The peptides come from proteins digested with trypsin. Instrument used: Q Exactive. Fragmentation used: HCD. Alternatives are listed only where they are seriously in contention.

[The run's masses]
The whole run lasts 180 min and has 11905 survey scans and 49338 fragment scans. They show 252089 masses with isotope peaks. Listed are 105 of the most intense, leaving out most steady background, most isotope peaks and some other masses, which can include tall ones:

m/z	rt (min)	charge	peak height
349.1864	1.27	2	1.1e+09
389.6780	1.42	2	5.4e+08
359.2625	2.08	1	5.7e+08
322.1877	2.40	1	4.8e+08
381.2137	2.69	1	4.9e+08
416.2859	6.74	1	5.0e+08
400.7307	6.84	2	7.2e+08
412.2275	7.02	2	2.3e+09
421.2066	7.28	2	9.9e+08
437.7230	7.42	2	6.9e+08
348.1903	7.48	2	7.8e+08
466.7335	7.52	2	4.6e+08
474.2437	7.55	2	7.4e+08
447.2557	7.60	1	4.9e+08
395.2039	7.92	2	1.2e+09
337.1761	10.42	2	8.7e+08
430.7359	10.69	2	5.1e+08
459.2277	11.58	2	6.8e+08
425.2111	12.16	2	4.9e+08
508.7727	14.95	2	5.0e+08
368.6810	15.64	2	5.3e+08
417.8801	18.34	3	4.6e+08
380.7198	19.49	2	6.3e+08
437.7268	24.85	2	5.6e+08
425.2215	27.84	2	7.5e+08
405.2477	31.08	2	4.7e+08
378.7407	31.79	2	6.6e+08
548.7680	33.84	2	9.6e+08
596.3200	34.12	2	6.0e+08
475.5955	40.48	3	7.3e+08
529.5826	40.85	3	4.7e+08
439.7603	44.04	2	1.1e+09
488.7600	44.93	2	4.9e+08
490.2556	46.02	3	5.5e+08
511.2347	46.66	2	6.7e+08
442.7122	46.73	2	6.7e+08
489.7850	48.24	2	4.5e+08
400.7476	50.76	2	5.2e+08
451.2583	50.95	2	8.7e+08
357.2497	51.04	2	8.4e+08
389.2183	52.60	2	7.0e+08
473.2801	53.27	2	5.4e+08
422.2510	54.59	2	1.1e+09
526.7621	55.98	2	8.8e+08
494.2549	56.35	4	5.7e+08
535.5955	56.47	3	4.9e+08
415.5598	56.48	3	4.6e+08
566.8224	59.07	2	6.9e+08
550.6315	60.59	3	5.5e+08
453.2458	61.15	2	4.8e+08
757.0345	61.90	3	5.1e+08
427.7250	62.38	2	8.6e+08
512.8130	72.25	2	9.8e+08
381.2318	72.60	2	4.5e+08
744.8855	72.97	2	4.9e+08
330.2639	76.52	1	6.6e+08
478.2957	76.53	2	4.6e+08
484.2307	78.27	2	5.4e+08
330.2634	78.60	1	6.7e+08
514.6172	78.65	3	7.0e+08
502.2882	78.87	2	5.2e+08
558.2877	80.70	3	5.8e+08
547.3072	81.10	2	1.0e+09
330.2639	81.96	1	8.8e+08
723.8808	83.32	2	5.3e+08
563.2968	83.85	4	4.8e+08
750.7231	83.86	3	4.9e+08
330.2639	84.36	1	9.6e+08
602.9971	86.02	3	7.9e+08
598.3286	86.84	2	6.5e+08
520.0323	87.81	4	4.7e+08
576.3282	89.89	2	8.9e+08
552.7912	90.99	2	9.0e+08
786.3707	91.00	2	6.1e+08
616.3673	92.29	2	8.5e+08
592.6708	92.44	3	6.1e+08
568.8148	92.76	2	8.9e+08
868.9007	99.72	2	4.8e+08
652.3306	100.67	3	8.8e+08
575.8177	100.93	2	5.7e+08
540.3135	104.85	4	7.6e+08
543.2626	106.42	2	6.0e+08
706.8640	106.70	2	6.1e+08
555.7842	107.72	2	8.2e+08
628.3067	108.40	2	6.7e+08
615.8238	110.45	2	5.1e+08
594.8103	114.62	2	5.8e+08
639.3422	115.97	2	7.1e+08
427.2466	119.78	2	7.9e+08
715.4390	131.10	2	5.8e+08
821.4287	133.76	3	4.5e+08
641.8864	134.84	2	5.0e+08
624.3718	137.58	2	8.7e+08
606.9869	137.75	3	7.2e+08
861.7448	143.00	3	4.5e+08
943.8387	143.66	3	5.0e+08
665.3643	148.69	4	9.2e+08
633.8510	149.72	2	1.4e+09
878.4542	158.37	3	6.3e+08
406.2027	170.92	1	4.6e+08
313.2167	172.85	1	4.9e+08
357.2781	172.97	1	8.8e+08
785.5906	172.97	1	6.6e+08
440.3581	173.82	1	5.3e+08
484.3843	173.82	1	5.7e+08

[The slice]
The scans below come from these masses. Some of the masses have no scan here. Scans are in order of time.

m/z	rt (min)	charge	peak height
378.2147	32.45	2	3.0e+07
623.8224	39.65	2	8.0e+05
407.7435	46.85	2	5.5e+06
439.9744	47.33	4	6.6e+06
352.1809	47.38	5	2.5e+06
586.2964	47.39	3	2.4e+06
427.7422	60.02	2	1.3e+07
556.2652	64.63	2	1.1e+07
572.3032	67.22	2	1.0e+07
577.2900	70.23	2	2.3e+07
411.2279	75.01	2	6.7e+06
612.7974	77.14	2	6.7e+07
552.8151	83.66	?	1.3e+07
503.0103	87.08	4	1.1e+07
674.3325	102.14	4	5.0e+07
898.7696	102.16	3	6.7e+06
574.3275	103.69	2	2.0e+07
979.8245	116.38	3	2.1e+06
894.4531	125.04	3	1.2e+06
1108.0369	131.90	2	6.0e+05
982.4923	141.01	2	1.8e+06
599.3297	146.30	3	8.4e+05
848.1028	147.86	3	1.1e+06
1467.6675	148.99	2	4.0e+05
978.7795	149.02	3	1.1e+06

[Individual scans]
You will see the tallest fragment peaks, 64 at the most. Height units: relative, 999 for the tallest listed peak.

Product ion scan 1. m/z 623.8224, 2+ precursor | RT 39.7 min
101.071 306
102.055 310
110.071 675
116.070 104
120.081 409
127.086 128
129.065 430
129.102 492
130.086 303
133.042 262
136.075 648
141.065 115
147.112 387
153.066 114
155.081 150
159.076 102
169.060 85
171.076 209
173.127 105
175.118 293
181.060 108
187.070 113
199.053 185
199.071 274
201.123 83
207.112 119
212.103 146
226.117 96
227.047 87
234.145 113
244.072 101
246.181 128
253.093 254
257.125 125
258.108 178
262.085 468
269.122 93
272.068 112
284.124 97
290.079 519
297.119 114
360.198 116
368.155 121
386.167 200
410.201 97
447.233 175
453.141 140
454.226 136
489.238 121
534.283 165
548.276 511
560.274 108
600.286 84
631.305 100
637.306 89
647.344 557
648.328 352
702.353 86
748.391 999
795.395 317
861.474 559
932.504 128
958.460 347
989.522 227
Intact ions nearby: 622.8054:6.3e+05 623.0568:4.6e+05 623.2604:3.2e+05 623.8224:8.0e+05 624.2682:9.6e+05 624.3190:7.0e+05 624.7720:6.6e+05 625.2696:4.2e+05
Putative IDs: {"GAEGALTVTSQGR": "99%"}
Ion assignments:
* 101.071 = a2+
* 102.055 = imm. E
* 129.065 = b2+
* 175.118 = y1+
* 258.108 = b3+
* 297.119 = b4-H2O+
* 360.198 = y3+
* 368.155 = b5-H2O+
* 386.167 = b5+
* 447.233 = y4+
* 548.276 = y5+
* 647.344 = y6+
* 748.391 = y7+
* 861.474 = y8+
* 932.504 = y9+

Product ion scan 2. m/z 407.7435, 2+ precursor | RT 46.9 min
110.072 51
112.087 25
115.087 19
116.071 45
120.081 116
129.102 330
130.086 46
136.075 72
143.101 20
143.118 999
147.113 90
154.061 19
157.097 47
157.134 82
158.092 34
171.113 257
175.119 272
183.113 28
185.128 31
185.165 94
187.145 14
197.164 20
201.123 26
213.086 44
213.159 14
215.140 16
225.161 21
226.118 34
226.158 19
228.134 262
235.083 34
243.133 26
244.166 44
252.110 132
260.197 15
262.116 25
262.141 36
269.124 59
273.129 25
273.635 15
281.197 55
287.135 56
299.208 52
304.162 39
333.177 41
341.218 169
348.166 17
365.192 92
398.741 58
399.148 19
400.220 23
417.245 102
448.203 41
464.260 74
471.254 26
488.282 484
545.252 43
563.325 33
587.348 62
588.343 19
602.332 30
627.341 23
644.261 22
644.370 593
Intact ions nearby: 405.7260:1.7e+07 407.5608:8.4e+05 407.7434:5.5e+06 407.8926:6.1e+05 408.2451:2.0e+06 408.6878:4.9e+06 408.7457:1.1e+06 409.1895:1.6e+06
Putative IDs: {"QVVAIER": "85%"}
Ion assignments:
* 112.087 = imm. R-NH3
* 158.092 = y1-NH3+
* 175.119 = y1+
* 228.134 = b2+
* 287.135 = y2-NH3+
* 299.208 = a3+
* 304.162 = y2+
* 398.741 = parent-H2O++
* 400.220 = y3-NH3+
* 417.245 = y3+
* 471.254 = y4-NH3+
* 488.282 = y4+
* 587.348 = y5+

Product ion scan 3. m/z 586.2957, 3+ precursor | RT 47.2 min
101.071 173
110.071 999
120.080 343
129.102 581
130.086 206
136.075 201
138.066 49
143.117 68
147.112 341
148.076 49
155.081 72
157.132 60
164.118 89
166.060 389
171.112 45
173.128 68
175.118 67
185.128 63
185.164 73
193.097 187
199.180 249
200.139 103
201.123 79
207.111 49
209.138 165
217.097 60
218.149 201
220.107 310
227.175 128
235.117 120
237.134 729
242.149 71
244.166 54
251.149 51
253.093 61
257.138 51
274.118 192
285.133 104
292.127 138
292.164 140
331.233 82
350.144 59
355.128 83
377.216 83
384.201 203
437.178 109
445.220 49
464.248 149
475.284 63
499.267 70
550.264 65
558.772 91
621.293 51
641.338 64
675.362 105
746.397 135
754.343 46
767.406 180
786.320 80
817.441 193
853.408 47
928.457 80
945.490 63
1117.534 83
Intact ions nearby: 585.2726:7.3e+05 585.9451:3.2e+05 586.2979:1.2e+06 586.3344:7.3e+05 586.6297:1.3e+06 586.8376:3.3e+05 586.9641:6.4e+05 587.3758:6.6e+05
Putative IDs: {"VHFSGLPDHPSHDIAK": "99%"}
Ion assignments:
* 110.071 = imm. H
* 120.080 = imm. F
* 129.102 = y1-H2O+
* 130.086 = y1-NH3+
* 143.117 = int GL-CO
* 147.112 = y1+
* 157.132 = int IA-CO
* 171.112 = int GL
* 185.128 = int IA
* 200.139 = y2-H2O+
* 201.123 = y2-NH3+
* 209.138 = a2+
* 218.149 = y2+
* 235.117 = int HP
* 237.134 = b2+
* 253.093 = int DH
* 257.138 = int HF-CO
* 274.118 = int FSG-H2O
* 285.133 = int HF
* 292.127 = int FSG
* 292.164 = y5++
* 331.233 = y3+
* 350.144 = int PDH
* 384.201 = b3+
* 437.178 = int DHPS
* 550.264 = y10-NH3++
* 558.772 = y10++
* 621.293 = int PSHDIA
* 641.338 = b6+
* 767.406 = y7+
* 853.408 = b8+

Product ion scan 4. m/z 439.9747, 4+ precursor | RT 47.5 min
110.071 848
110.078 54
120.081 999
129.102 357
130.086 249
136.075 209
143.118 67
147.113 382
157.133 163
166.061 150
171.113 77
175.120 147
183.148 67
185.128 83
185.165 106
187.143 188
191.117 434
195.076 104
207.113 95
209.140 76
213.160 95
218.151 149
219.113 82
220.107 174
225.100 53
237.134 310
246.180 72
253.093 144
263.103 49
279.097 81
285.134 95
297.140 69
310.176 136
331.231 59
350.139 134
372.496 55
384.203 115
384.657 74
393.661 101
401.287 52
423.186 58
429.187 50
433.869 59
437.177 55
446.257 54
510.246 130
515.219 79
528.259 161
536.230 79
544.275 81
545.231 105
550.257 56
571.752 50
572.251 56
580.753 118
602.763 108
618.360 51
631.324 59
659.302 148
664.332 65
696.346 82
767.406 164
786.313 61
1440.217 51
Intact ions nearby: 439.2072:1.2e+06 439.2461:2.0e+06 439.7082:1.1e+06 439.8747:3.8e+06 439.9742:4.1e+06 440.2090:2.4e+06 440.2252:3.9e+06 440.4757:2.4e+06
The same neutral mass as scan 3, in a different charge state and at about the same time. Shared peaks include that scan's b2+, b3+, y1+, y2+, y3+ and y7+.
Putative IDs: {"VHFSGLPDHPSHDIAK": "99%"}
Ion assignments:
* 110.071 = imm. H
* 120.081 = imm. F
* 129.102 = y1-H2O+
* 130.086 = y1-NH3+
* 143.118 = int GL-CO
* 147.113 = y1+
* 157.133 = int IA-CO
* 171.113 = int GL
* 185.128 = int IA
* 209.140 = a2+
* 218.151 = y2+
* 225.100 = int SH
* 237.134 = b2+
* 253.093 = int DH
* 285.134 = int HF
* 331.231 = y3+
* 384.203 = b3+
* 429.187 = int HFSG
* 437.177 = int DHPS
* 446.257 = y4+
* 510.246 = y9++
* 528.259 = b5+
* 544.275 = b10++
* 550.257 = y10-NH3++
* 767.406 = y7+

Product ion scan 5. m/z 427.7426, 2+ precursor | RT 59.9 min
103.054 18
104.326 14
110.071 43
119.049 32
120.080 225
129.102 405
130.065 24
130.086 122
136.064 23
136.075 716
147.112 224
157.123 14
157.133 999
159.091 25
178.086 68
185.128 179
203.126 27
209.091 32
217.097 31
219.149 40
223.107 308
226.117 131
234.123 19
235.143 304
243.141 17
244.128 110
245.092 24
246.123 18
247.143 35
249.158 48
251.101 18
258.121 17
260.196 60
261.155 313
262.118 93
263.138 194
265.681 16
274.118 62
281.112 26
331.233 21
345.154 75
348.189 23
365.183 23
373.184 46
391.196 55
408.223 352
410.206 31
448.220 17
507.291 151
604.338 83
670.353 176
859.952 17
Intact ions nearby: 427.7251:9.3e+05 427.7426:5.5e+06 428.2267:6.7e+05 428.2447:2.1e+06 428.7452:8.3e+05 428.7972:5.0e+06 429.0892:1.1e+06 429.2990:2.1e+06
Putative IDs: {"ALYVFNK": "98%"}
Ion assignments:
* 120.080 = imm. F
* 129.102 = y1-H2O+
* 130.086 = y1-NH3+
* 136.075 = imm. Y
* 147.112 = y1+
* 157.133 = a2+
* 185.128 = b2+
* 219.149 = int VF-CO
* 234.123 = int FN-CO
* 235.143 = int YV-CO
* 244.128 = y2-NH3+
* 247.143 = int VF
* 261.155 = y2+
* 262.118 = int FN
* 263.138 = int YV
* 348.189 = b3+
* 391.196 = y3-NH3+
* 408.223 = y3+
* 410.206 = int YVF
* 507.291 = y4+
* 670.353 = y5+

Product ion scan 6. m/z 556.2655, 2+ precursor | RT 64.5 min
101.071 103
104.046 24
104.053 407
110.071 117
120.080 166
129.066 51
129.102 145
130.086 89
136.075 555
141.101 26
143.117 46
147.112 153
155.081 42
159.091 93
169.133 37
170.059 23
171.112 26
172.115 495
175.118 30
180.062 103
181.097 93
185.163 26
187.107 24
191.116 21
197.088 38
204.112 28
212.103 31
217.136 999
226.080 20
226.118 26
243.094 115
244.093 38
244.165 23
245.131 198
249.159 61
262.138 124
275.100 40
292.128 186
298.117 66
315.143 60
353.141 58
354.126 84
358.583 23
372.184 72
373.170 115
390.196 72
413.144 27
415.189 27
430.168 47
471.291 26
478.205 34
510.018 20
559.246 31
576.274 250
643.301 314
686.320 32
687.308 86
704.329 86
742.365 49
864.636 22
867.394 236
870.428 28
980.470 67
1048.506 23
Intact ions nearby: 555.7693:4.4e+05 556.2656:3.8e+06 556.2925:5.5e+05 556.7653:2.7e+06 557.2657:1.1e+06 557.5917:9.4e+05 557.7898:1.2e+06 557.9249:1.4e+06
Putative IDs: {"MLYQWQDK": "99%"}
Ion assignments:
* 101.071 = imm. Q
* 104.053 = imm. M
* 129.102 = y1-H2O+
* 130.086 = y1-NH3+
* 136.075 = imm. Y
* 147.112 = y1+
* 159.091 = imm. W
* 217.136 = a2+
* 244.093 = int QD
* 245.131 = b2+
* 262.138 = y2+
* 292.128 = int YQ
* 315.143 = int QW
* 372.184 = y3-H2O+
* 373.170 = y3-NH3+
* 390.196 = y3+
* 430.168 = int WQD
* 478.205 = int YQW
* 559.246 = y4-NH3+
* 576.274 = y4+
* 686.320 = y5-H2O+
* 687.308 = y5-NH3+
* 704.329 = y5+
* 867.394 = y6+
* 980.470 = y7+

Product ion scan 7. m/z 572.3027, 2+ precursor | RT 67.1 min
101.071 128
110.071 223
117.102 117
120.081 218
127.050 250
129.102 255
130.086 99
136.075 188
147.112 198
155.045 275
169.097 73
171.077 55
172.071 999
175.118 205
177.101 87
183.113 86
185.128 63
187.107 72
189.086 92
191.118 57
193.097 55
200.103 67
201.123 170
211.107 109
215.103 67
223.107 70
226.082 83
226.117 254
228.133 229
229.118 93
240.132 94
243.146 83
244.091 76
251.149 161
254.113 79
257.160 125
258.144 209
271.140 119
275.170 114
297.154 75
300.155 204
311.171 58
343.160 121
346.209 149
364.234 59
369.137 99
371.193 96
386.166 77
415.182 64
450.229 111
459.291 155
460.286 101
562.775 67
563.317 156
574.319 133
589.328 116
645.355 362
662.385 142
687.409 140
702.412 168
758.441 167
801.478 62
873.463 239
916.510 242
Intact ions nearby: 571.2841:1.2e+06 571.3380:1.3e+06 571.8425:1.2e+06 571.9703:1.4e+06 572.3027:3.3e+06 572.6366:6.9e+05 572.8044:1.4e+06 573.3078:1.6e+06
Putative IDs: {"GNVDIADLAQK": "99%"}
Ion assignments:
* 101.071 = imm. Q
* 129.102 = y1-H2O+
* 130.086 = y1-NH3+
* 147.112 = y1+
* 155.045 = b2-NH3+
* 172.071 = b2+
* 243.146 = a3+
* 254.113 = b3-NH3+
* 257.160 = y2-H2O+
* 258.144 = y2-NH3+
* 271.140 = b3+
* 275.170 = y2+
* 300.155 = int DIA
* 346.209 = y3+
* 369.137 = b4-NH3+
* 371.193 = int ADLA
* 386.166 = b4+
* 415.182 = int DIAD
* 459.291 = y4+
* 574.319 = y5+
* 645.355 = y6+
* 758.441 = y7+
* 873.463 = y8+
Probably co-isolated: IHILNAM[Oxidation]NEVISTSR (3+, m/z 571.97): y1+ 175.118, b2+ 251.149, b3+ 364.234, y4+ 450.229, y5+ 563.317, y6+ 662.385

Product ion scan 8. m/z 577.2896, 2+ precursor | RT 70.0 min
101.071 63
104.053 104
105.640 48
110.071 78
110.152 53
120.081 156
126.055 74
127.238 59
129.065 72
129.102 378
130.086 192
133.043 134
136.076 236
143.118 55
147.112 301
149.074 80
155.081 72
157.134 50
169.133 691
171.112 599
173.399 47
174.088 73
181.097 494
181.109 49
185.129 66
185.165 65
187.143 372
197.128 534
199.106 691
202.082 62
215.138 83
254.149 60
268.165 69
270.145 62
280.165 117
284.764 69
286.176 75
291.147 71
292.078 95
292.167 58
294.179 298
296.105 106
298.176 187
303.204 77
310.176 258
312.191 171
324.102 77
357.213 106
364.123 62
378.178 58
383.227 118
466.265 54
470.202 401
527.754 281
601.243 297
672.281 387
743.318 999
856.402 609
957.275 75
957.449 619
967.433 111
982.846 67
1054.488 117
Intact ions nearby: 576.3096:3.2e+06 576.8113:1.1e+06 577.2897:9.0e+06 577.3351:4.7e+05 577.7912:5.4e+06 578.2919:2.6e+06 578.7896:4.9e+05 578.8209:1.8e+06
Putative IDs: {"VPTIAAMC[Carbamidomethyl]YK": "99%"}
Ion assignments:
* 104.053 = imm. M
* 129.102 = y1-H2O+
* 130.086 = y1-NH3+
* 133.043 = imm. C(cam)
* 136.076 = imm. Y
* 147.112 = y1+
* 157.134 = int IA-CO
* 169.133 = a2+
* 171.112 = int PT-CO
* 181.097 = int PT-H2O
* 185.129 = int IA
* 187.143 = int TI-CO
* 197.128 = b2+
* 199.106 = int PT
* 215.138 = int TI
* 268.165 = int TIA-H2O
* 280.165 = b3-H2O+
* 286.176 = int TIA
* 292.078 = int MC[Carbamidomethyl]
* 292.167 = y2-H2O+
* 294.179 = int PTI-H2O
* 296.105 = int C[Carbamidomethyl]Y-CO
* 298.176 = b3+
* 310.176 = y2+
* 312.191 = int PTI
* 324.102 = int C[Carbamidomethyl]Y
* 357.213 = int TIAA
* 383.227 = int PTIA
* 470.202 = y3+
* 527.754 = y9++
* 601.243 = y4+
* 672.281 = y5+
* 743.318 = y6+
* 856.402 = y7+
* 957.449 = y8+

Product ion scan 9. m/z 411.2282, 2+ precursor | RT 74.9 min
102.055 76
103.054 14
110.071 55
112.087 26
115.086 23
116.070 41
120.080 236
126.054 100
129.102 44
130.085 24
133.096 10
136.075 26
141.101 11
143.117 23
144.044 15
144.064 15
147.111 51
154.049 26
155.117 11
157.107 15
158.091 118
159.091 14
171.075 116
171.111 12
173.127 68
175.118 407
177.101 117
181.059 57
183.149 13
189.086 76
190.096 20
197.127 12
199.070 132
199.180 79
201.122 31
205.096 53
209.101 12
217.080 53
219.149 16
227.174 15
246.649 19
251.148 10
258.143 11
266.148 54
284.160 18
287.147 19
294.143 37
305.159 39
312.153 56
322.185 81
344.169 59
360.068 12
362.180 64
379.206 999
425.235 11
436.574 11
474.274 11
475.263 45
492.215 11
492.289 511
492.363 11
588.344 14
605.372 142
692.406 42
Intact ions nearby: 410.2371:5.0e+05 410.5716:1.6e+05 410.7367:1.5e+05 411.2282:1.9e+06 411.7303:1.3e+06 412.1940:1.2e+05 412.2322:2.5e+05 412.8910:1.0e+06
Putative IDs: {"ESLLGFR": "99%"}
Ion assignments:
* 102.055 = a1+
* 112.087 = imm. R-NH3
* 120.080 = imm. F
* 143.117 = int LG-CO
* 157.107 = y1-H2O+
* 158.091 = y1-NH3+
* 171.111 = int LG
* 173.127 = int SL-CO
* 175.118 = y1+
* 177.101 = int GF-CO
* 189.086 = a2+
* 199.070 = b2-H2O+
* 199.180 = int LL-CO
* 201.122 = int SL
* 205.096 = int GF
* 217.080 = b2+
* 227.174 = int LL
* 246.649 = y4++
* 305.159 = y2-NH3+
* 312.153 = b3-H2O+
* 322.185 = y2+
* 362.180 = y3-NH3+
* 379.206 = y3+
* 425.235 = b4-H2O+
* 475.263 = y4-NH3+
* 492.289 = y4+
* 588.344 = y5-NH3+
* 605.372 = y5+
* 692.406 = y6+

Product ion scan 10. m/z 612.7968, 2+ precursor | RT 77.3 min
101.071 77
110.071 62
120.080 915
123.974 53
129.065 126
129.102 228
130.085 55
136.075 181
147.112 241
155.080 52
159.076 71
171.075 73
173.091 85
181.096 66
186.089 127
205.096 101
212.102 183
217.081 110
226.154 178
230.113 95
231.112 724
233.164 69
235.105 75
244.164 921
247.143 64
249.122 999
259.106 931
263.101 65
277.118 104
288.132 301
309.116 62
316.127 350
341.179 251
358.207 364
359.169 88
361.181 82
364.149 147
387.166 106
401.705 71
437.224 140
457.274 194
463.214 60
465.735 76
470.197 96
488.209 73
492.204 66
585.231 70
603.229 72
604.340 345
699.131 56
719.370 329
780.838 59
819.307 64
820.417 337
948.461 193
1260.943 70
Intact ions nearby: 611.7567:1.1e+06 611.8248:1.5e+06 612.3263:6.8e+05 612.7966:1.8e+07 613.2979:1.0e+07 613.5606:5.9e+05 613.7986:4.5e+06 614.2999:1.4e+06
Putative IDs: {"EFGATDFVNPK": "99%"}
Ion assignments:
* 101.071 = int GA-CO
* 120.080 = imm. F
* 129.065 = int GA
* 129.102 = y1-H2O+
* 130.085 = y1-NH3+
* 147.112 = y1+
* 155.080 = int AT-H2O
* 173.091 = int AT
* 205.096 = int FG
* 212.102 = int NP
* 217.081 = int TD
* 226.154 = y2-H2O+
* 230.113 = int GAT
* 235.105 = int DF-CO
* 244.164 = y2+
* 247.143 = int FV
* 249.122 = a2+
* 259.106 = b2-H2O+
* 263.101 = int DF
* 277.118 = b2+
* 316.127 = b3-H2O+
* 341.179 = y3-NH3+
* 358.207 = y3+
* 364.149 = int TDF
* 387.166 = b4-H2O+
* 401.705 = y7-H2O++
* 437.224 = y8-H2O++
* 457.274 = y4+
* 463.214 = int TDFV
* 465.735 = y9-H2O++
* 488.209 = b5-H2O+
* 604.340 = y5+
* 719.370 = y6+
* 820.417 = y7+

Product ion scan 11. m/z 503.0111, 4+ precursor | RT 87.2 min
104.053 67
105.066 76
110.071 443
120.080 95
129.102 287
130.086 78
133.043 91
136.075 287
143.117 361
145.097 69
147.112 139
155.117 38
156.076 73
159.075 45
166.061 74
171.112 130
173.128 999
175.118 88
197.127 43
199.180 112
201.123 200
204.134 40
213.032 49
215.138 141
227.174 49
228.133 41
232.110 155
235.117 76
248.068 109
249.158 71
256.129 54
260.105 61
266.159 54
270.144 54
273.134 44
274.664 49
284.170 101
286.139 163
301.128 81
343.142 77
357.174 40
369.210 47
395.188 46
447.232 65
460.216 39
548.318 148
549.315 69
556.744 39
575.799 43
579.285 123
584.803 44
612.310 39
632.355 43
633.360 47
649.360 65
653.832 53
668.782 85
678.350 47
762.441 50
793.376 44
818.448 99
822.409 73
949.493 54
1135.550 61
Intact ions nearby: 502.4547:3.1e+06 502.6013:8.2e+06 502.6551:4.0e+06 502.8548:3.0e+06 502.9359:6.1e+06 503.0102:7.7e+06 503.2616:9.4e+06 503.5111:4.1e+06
Putative IDs: {"LSC[Carbamidomethyl]VLNTN[Deamidated]GKVDFIYHK": "45%", "LSC[Carbamidomethyl]VLNTNGKVDFIYHK isolated at M+1": "25%", "LSC[Carbamidomethyl]VLN[Deamidated]TNGKVDFIYHK": "15%"}
The extra dalton could be deamidation or an isotope peak.
Ion assignments (first sequence):
* 110.071 = imm. H
* 120.080 = imm. F
* 129.102 = y1-H2O+
* 130.086 = y1-NH3+
* 133.043 = imm. C(cam)
* 136.075 = imm. Y
* 147.112 = y1+
* 173.128 = a2+
* 201.123 = b2+
* 266.159 = y2-H2O+
* 284.170 = y2+
* 343.142 = b3-H2O+
* 447.232 = y3+
* 460.216 = b4+
* 822.409 = y6+

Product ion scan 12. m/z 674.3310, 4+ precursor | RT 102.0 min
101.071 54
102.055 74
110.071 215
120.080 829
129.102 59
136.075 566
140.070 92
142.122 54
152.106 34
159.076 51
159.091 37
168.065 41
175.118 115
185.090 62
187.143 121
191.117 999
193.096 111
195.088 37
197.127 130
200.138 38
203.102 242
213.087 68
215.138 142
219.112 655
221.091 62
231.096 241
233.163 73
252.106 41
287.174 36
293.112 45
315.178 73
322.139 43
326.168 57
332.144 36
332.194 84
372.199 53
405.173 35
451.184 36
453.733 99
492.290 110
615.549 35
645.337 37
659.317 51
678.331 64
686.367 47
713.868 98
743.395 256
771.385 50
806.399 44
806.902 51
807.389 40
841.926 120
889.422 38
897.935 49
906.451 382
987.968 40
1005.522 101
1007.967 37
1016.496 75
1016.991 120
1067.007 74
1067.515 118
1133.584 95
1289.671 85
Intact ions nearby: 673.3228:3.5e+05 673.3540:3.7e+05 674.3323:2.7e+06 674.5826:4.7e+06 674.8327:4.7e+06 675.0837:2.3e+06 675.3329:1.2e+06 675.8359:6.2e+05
Putative IDs: {"AFLTETGYEAANHGVQVYGGHGFIR": "99%"}
Ion assignments:
* 101.071 = imm. Q
* 102.055 = imm. E
* 110.071 = imm. H
* 120.080 = imm. F
* 136.075 = imm. Y
* 159.076 = int TG
* 175.118 = y1+
* 187.143 = int LT-CO
* 191.117 = a2+
* 193.096 = int GY-CO
* 195.088 = int HG
* 197.127 = int LT-H2O
* 203.102 = int TE-CO
* 213.087 = int TE-H2O
* 215.138 = int LT
* 219.112 = b2+
* 221.091 = int GY
* 231.096 = int TE
* 252.106 = int NH
* 293.112 = int YE
* 315.178 = y5++
* 322.139 = int TGY
* 332.144 = int TET
* 332.194 = b3+
* 372.199 = y7++
* 453.733 = y8++
* 492.290 = y4+
* 645.337 = y12++
* 686.367 = y6+
* 713.868 = y13++
* 743.395 = y7+
* 806.399 = y15++
* 806.902 = y15++ isotope
* 841.926 = y16++
* 889.422 = y8-NH3+
* 897.935 = y17-NH3++
* 906.451 = y8+
* 987.968 = y18++
* 1005.522 = y9+
* 1007.967 = y19-NH3++
* 1016.496 = y19++
* 1016.991 = y19++ isotope
* 1067.007 = y20++
* 1067.515 = y20++ isotope
* 1133.584 = y10+
* 1289.671 = y12+

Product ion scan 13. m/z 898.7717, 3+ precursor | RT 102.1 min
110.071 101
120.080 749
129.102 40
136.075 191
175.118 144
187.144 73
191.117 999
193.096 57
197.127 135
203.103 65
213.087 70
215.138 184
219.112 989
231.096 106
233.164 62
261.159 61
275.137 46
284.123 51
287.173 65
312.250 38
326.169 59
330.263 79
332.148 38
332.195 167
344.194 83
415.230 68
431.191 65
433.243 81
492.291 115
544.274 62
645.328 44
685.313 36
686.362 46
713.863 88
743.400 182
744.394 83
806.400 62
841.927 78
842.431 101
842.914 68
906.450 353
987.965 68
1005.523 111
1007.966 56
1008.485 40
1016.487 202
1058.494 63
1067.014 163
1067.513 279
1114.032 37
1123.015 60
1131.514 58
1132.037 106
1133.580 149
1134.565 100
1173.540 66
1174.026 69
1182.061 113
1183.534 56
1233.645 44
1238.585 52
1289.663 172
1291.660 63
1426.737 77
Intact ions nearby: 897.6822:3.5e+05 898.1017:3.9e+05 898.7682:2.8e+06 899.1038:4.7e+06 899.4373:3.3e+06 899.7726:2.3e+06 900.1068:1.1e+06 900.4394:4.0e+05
The same neutral mass as scan 12, at another charge and at about the same time. The peaks in common include scan 12's y10+, y12+, y13++, y15++, y16++, y18++, y19++ and y20++.
Putative IDs: {"AFLTETGYEAANHGVQVYGGHGFIR": "99%"}
Ion assignments:
* 110.071 = imm. H
* 120.080 = imm. F
* 136.075 = imm. Y
* 175.118 = y1+
* 187.144 = int LT-CO
* 191.117 = a2+
* 197.127 = int LT-H2O
* 203.103 = int TE-CO
* 213.087 = int TE-H2O
* 215.138 = int LT
* 219.112 = b2+
* 231.096 = int TE
* 233.164 = int FL-CO
* 261.159 = int FL
* 332.195 = b3+
* 415.230 = b4-H2O+
* 433.243 = b4+
* 492.291 = y4+
* 544.274 = b5-H2O+
* 645.328 = b6-H2O+
* 686.362 = y6+
* 713.863 = y13++
* 743.400 = y7+
* 806.400 = y15++
* 841.927 = y16++
* 842.431 = y16++ isotope
* 906.450 = y8+
* 987.965 = y18++
* 1005.523 = y9+
* 1007.966 = y19-NH3++
* 1016.487 = y19++
* 1058.494 = y20-NH3++
* 1067.014 = y20++
* 1067.513 = y20++ isotope
* 1123.015 = y21-NH3++
* 1133.580 = y10+
* 1173.540 = y22-NH3++
* 1182.061 = y22++
* 1238.585 = y23++
* 1289.663 = y12+
* 1426.737 = y13+

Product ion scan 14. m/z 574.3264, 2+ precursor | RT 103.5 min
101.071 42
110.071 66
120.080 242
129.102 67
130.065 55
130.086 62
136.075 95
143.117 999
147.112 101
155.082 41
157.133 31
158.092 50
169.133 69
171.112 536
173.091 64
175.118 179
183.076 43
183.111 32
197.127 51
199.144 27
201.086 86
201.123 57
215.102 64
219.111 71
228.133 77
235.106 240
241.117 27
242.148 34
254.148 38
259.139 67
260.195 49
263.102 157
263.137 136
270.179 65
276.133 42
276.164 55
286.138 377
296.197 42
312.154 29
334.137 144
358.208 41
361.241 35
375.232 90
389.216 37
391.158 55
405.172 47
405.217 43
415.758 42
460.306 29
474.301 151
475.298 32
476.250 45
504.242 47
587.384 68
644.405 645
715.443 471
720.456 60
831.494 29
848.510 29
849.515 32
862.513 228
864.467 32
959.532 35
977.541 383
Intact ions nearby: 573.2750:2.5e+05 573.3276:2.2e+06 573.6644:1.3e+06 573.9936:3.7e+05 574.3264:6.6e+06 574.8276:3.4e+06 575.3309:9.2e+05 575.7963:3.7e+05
Putative IDs: {"AVDFAGLVVTR": "99%"}
Ion assignments:
* 120.080 = imm. F
* 143.117 = a2+
* 158.092 = y1-NH3+
* 171.112 = b2+
* 175.118 = y1+
* 183.111 = int VT-H2O
* 199.144 = int VV
* 201.123 = int VT
* 215.102 = int VD
* 219.111 = int FA
* 235.106 = int DF-CO
* 242.148 = int AGL
* 259.139 = y2-NH3+
* 263.102 = int DF
* 270.179 = int GLV
* 276.133 = int FAG
* 276.164 = y2+
* 286.138 = b3+
* 334.137 = int DFA
* 358.208 = y3-NH3+
* 375.232 = y3+
* 389.216 = int FAGL
* 391.158 = int DFAG
* 474.301 = y4+
* 476.250 = a5+
* 504.242 = b5+
* 587.384 = y5+
* 644.405 = y6+
* 715.443 = y7+
* 862.513 = y8+
* 959.532 = y9-H2O+
* 977.541 = y9+

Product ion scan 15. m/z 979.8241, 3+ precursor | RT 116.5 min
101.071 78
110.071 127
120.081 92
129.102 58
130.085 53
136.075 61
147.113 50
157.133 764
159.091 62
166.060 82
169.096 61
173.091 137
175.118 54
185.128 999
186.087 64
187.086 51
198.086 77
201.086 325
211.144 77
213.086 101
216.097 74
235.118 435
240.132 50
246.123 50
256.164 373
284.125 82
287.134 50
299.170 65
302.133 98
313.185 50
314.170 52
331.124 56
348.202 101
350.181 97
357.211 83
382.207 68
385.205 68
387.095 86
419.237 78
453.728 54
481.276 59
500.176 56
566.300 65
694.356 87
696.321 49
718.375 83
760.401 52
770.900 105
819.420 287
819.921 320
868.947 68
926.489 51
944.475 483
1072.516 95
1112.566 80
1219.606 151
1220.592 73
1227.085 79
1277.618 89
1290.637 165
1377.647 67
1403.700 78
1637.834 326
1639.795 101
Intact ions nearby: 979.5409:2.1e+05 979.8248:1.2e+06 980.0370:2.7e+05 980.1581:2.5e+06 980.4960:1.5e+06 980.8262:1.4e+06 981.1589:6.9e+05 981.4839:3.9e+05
Putative IDs: {"ALAETNDSTANLVPHLAFQPETLNNTR": "90%"}
Ion assignments:
* 101.071 = imm. Q
* 110.071 = imm. H
* 120.081 = imm. F
* 157.133 = a2+
* 173.091 = int TA
* 175.118 = y1+
* 185.128 = b2+
* 186.087 = int AN
* 198.086 = int TN-H2O
* 201.086 = int AE
* 216.097 = int TN
* 235.118 = int PH
* 256.164 = b3+
* 284.125 = int AET-H2O
* 287.134 = int TAN
* 299.170 = int ANL
* 302.133 = int AET
* 314.170 = int LAE
* 331.124 = int TND
* 348.202 = int PHL
* 357.211 = a4+
* 385.205 = b4+
* 419.237 = int PHLA
* 718.375 = y6+
* 770.900 = y13++
* 819.420 = y14++
* 819.921 = y14++ isotope
* 868.947 = y15++
* 944.475 = y8+
* 1219.606 = y10+
* 1290.637 = y11+
* 1637.834 = y14+

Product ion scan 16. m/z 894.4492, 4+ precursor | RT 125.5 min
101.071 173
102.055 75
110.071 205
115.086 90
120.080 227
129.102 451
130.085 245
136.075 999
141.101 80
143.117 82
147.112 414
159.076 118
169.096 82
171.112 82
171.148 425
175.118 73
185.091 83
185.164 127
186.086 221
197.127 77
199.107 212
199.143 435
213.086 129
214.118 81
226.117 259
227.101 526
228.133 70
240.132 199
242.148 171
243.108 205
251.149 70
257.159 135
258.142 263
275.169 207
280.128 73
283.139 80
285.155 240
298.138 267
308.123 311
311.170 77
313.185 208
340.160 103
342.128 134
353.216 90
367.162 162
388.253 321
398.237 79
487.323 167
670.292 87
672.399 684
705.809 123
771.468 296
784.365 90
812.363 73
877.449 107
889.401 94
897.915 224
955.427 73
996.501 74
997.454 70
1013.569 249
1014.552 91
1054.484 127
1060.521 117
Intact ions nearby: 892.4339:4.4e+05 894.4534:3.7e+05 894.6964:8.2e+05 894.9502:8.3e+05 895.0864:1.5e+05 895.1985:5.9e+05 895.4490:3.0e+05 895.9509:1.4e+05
Putative IDs: {"VVNPQGETFNADLHEAVGIDPEASANQVGQVLQK": "90%"}
Ion assignments:
* 101.071 = imm. Q
* 102.055 = imm. E
* 110.071 = imm. H
* 120.080 = imm. F
* 129.102 = y1-H2O+
* 130.085 = y1-NH3+
* 147.112 = y1+
* 171.148 = a2+
* 199.143 = b2+
* 228.133 = int AVG
* 257.159 = y2-H2O+
* 258.142 = y2-NH3+
* 275.169 = y2+
* 280.128 = int PEA-H2O
* 283.139 = int PQG
* 285.155 = int QVG
* 298.138 = int PEA
* 311.170 = int VNP
* 313.185 = b3+
* 340.160 = int NPQ
* 342.128 = int DPE
* 388.253 = y3+
* 398.237 = int GQVL
* 487.323 = y4+
* 672.399 = y6+
* 771.468 = y7+
* 877.449 = y17++
* 1013.569 = y9+

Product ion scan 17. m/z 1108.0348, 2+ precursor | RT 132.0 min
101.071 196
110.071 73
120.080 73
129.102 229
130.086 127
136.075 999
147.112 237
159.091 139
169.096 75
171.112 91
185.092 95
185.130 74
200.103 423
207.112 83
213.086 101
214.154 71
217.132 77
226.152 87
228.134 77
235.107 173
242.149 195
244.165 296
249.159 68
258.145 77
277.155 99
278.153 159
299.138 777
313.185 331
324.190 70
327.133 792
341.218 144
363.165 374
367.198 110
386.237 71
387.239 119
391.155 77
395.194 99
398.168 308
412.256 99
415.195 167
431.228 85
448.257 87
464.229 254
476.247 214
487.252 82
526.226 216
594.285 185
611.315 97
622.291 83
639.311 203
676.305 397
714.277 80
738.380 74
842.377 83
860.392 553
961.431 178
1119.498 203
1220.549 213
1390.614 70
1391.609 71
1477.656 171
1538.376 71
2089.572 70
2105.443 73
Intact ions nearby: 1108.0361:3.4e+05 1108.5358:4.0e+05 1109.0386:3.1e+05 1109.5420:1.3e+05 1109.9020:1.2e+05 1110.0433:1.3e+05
Putative IDs: {"YYAQLVSGLTGTTPSPDWMK": "99%"}
Ion assignments:
* 101.071 = imm. Q
* 129.102 = y1-H2O+
* 130.086 = y1-NH3+
* 136.075 = imm. Y
* 147.112 = y1+
* 159.091 = imm. W
* 171.112 = int GL
* 185.092 = int PS
* 200.103 = int AQ
* 207.112 = int YA-CO
* 213.086 = int PD
* 214.154 = int QL-CO
* 235.107 = int YA
* 242.149 = int QL
* 258.145 = int SGL
* 278.153 = y2+
* 299.138 = a2+
* 313.185 = int AQL
* 327.133 = b2+
* 341.218 = int QLV
* 363.165 = int YAQ
* 398.168 = b3+
* 412.256 = int AQLV
* 464.229 = y3+
* 476.247 = int YAQL
* 526.226 = b4+
* 611.315 = a5+
* 622.291 = b5-NH3+
* 639.311 = b5+
* 676.305 = y5+
* 738.380 = b6+
* 842.377 = y7-H2O+
* 860.392 = y7+
* 961.431 = y8+
* 1119.498 = y10+
* 1220.549 = y11+

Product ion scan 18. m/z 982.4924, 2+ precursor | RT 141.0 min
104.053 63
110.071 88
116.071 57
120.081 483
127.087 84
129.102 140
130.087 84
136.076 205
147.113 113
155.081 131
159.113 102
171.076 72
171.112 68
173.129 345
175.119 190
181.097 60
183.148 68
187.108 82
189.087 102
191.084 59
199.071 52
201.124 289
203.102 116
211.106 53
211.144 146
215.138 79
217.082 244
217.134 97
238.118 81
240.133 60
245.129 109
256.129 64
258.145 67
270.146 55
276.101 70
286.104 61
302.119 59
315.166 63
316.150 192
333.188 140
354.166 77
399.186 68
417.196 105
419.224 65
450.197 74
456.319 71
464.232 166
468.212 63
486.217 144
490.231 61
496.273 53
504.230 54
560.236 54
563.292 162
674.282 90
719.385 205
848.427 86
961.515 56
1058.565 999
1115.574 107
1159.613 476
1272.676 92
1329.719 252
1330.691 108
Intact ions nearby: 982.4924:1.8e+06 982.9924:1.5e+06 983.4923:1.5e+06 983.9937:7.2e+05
Putative IDs: {"SLDTSMGLTPLEGVVMGTR": "99%"}
Ion assignments:
* 104.053 = imm. M
* 171.076 = int TS-H2O
* 171.112 = int GL
* 173.129 = a2+
* 175.119 = y1+
* 183.148 = int PL-CO
* 189.087 = int TS
* 199.071 = int DT-H2O
* 201.124 = b2+
* 211.144 = int PL
* 215.138 = int LT
* 217.082 = int DT
* 276.101 = int SMG
* 316.150 = b3+
* 333.188 = y3+
* 399.186 = b4-H2O+
* 417.196 = b4+
* 464.232 = y4+
* 486.217 = b5-H2O+
* 496.273 = int PLEGV
* 504.230 = b5+
* 563.292 = y5+
* 674.282 = b7-H2O+
* 719.385 = y7+
* 848.427 = y8+
* 961.515 = y9+
* 1058.565 = y10+
* 1159.613 = y11+
* 1329.719 = y13+

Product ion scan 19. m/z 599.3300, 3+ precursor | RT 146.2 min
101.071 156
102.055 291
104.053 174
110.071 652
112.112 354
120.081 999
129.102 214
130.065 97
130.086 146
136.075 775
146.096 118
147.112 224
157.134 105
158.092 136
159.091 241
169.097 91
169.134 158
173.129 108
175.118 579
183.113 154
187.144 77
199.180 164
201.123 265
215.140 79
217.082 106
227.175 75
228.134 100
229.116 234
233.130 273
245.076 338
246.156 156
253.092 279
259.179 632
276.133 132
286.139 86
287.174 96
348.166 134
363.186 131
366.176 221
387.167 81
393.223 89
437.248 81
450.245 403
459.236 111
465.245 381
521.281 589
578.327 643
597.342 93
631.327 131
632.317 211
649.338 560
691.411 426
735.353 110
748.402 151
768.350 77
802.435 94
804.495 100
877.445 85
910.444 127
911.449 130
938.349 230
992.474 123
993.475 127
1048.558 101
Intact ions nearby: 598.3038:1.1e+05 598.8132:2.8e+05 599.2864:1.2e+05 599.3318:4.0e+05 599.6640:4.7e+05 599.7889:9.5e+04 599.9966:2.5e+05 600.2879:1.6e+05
Putative IDs: {"HDIVLILDEVQAGFAR": "99%"}
Ion assignments:
* 101.071 = imm. Q
* 102.055 = imm. E
* 110.071 = imm. H
* 120.081 = imm. F
* 158.092 = y1-NH3+
* 175.118 = y1+
* 199.180 = int LI-CO
* 201.123 = int DI-CO
* 217.082 = int DE-CO
* 227.175 = int LI
* 228.134 = int VQ
* 229.116 = int DI
* 245.076 = int DE
* 246.156 = y2+
* 253.092 = b2+
* 276.133 = int AGF
* 348.166 = b3-H2O+
* 366.176 = b3+
* 393.223 = y3+
* 437.248 = a4+
* 450.245 = y4+
* 465.245 = b4+
* 521.281 = y5+
* 578.327 = b5+
* 632.317 = y6-NH3+
* 649.338 = y6+
* 691.411 = b6+
* 748.402 = y7+
* 804.495 = b7+
* 877.445 = y8+
* 992.474 = y9+
* 993.475 = y9+ isotope
* 1048.558 = b9+

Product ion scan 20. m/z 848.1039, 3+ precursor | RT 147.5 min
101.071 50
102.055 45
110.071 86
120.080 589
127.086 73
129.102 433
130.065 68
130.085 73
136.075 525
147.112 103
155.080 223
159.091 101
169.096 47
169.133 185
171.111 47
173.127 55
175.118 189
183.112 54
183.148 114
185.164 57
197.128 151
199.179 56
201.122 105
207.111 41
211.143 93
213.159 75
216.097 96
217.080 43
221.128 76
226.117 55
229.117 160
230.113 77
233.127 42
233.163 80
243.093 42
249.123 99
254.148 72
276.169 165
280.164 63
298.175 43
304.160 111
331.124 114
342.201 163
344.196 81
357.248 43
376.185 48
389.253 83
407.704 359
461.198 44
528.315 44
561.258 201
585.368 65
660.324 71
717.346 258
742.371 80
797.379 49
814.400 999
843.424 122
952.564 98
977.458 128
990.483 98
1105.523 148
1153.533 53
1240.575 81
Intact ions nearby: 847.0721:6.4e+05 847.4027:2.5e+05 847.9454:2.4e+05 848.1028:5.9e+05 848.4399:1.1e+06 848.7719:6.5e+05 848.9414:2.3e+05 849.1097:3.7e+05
Putative IDs: {"FKLPVFTFIDTQGAYPGVGAEER": "99%"}
Ion assignments:
* 101.071 = imm. Q
* 102.055 = imm. E
* 120.080 = imm. F
* 127.086 = int PG-CO
* 136.075 = imm. Y
* 155.080 = int PG
* 169.133 = int PV-CO
* 175.118 = y1+
* 183.148 = int LP-CO
* 197.128 = int PV
* 201.122 = int ID-CO
* 211.143 = int LP
* 217.080 = int DT
* 221.128 = int FT-CO
* 229.117 = int ID
* 230.113 = int TQ
* 249.123 = int FT
* 254.148 = int PGV
* 276.169 = b2+
* 304.160 = y2+
* 344.196 = int PVF
* 376.185 = int FID
* 389.253 = b3+
* 407.704 = y8++
* 561.258 = y5+
* 585.368 = b5+
* 660.324 = y6+
* 717.346 = y7+
* 797.379 = y8-NH3+
* 814.400 = y8+
* 977.458 = y9+
* 1105.523 = y11+

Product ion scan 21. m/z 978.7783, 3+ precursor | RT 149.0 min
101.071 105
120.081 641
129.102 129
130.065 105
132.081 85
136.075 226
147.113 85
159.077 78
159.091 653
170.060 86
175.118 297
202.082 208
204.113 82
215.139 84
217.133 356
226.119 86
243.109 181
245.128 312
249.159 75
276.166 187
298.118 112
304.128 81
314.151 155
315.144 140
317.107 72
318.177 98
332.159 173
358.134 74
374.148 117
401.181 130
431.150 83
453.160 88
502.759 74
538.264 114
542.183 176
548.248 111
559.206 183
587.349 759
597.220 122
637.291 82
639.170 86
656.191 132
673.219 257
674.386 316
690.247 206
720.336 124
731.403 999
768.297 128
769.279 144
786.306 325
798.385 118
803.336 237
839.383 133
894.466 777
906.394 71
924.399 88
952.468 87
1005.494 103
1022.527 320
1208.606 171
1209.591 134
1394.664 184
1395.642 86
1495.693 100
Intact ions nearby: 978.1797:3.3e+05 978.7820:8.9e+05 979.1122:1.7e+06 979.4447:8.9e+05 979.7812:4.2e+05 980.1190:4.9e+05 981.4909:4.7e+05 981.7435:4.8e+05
Putative IDs: {"NSDNQMIPFSSFATGEWQYGSPTLTR": "99%"}
Ion assignments:
* 101.071 = imm. Q
* 120.081 = imm. F
* 136.075 = imm. Y
* 159.077 = int TG
* 159.091 = imm. W
* 175.118 = y1+
* 202.082 = b2+
* 215.139 = int TL
* 217.133 = int PF-CO
* 243.109 = int NQ
* 245.128 = int PF
* 276.166 = y2+
* 314.151 = int PFS-H2O
* 315.144 = int WQ
* 317.107 = b3+
* 332.159 = int PFS
* 358.134 = int DNQ
* 374.148 = int NQM
* 431.150 = b4+
* 502.759 = y9-H2O++
* 542.183 = b5-NH3+
* 559.206 = b5+
* 587.349 = y5+
* 673.219 = b6-NH3+
* 674.386 = y6+
* 690.247 = b6+
* 731.403 = y7+
* 786.306 = b7-NH3+
* 803.336 = b7+
* 894.466 = y8+
* 1005.494 = y9-NH3+
* 1022.527 = y9+
* 1208.606 = y10+
* 1394.664 = y12+
* 1495.693 = y13+

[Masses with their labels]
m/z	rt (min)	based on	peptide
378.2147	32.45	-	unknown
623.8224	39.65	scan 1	GAEGALTVTSQGR
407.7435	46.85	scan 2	QVVAIER
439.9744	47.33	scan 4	VHFSGLPDHPSHDIAK
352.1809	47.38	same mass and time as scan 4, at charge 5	VHFSGLPDHPSHDIAK
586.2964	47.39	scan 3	VHFSGLPDHPSHDIAK
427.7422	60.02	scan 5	ALYVFNK
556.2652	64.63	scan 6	MLYQWQDK
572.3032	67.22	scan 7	GNVDIADLAQK
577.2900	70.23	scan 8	VPTIAAMC[Carbamidomethyl]YK
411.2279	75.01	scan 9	ESLLGFR
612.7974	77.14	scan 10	EFGATDFVNPK
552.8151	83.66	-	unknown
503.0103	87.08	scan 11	LSC[Carbamidomethyl]VLNTN[Deamidated]GKVDFIYHK (uncertain)
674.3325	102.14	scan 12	AFLTETGYEAANHGVQVYGGHGFIR
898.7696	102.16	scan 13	AFLTETGYEAANHGVQVYGGHGFIR
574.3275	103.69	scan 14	AVDFAGLVVTR
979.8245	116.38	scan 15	ALAETNDSTANLVPHLAFQPETLNNTR
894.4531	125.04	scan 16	VVNPQGETFNADLHEAVGIDPEASANQVGQVLQK
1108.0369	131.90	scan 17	YYAQLVSGLTGTTPSPDWMK
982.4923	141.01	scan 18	SLDTSMGLTPLEGVVMGTR
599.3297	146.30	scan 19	HDIVLILDEVQAGFAR
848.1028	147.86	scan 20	FKLPVFTFIDTQGAYPGVGAEER
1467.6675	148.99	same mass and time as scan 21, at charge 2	NSDNQMIPFSSFATGEWQYGSPTLTR
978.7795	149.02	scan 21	NSDNQMIPFSSFATGEWQYGSPTLTR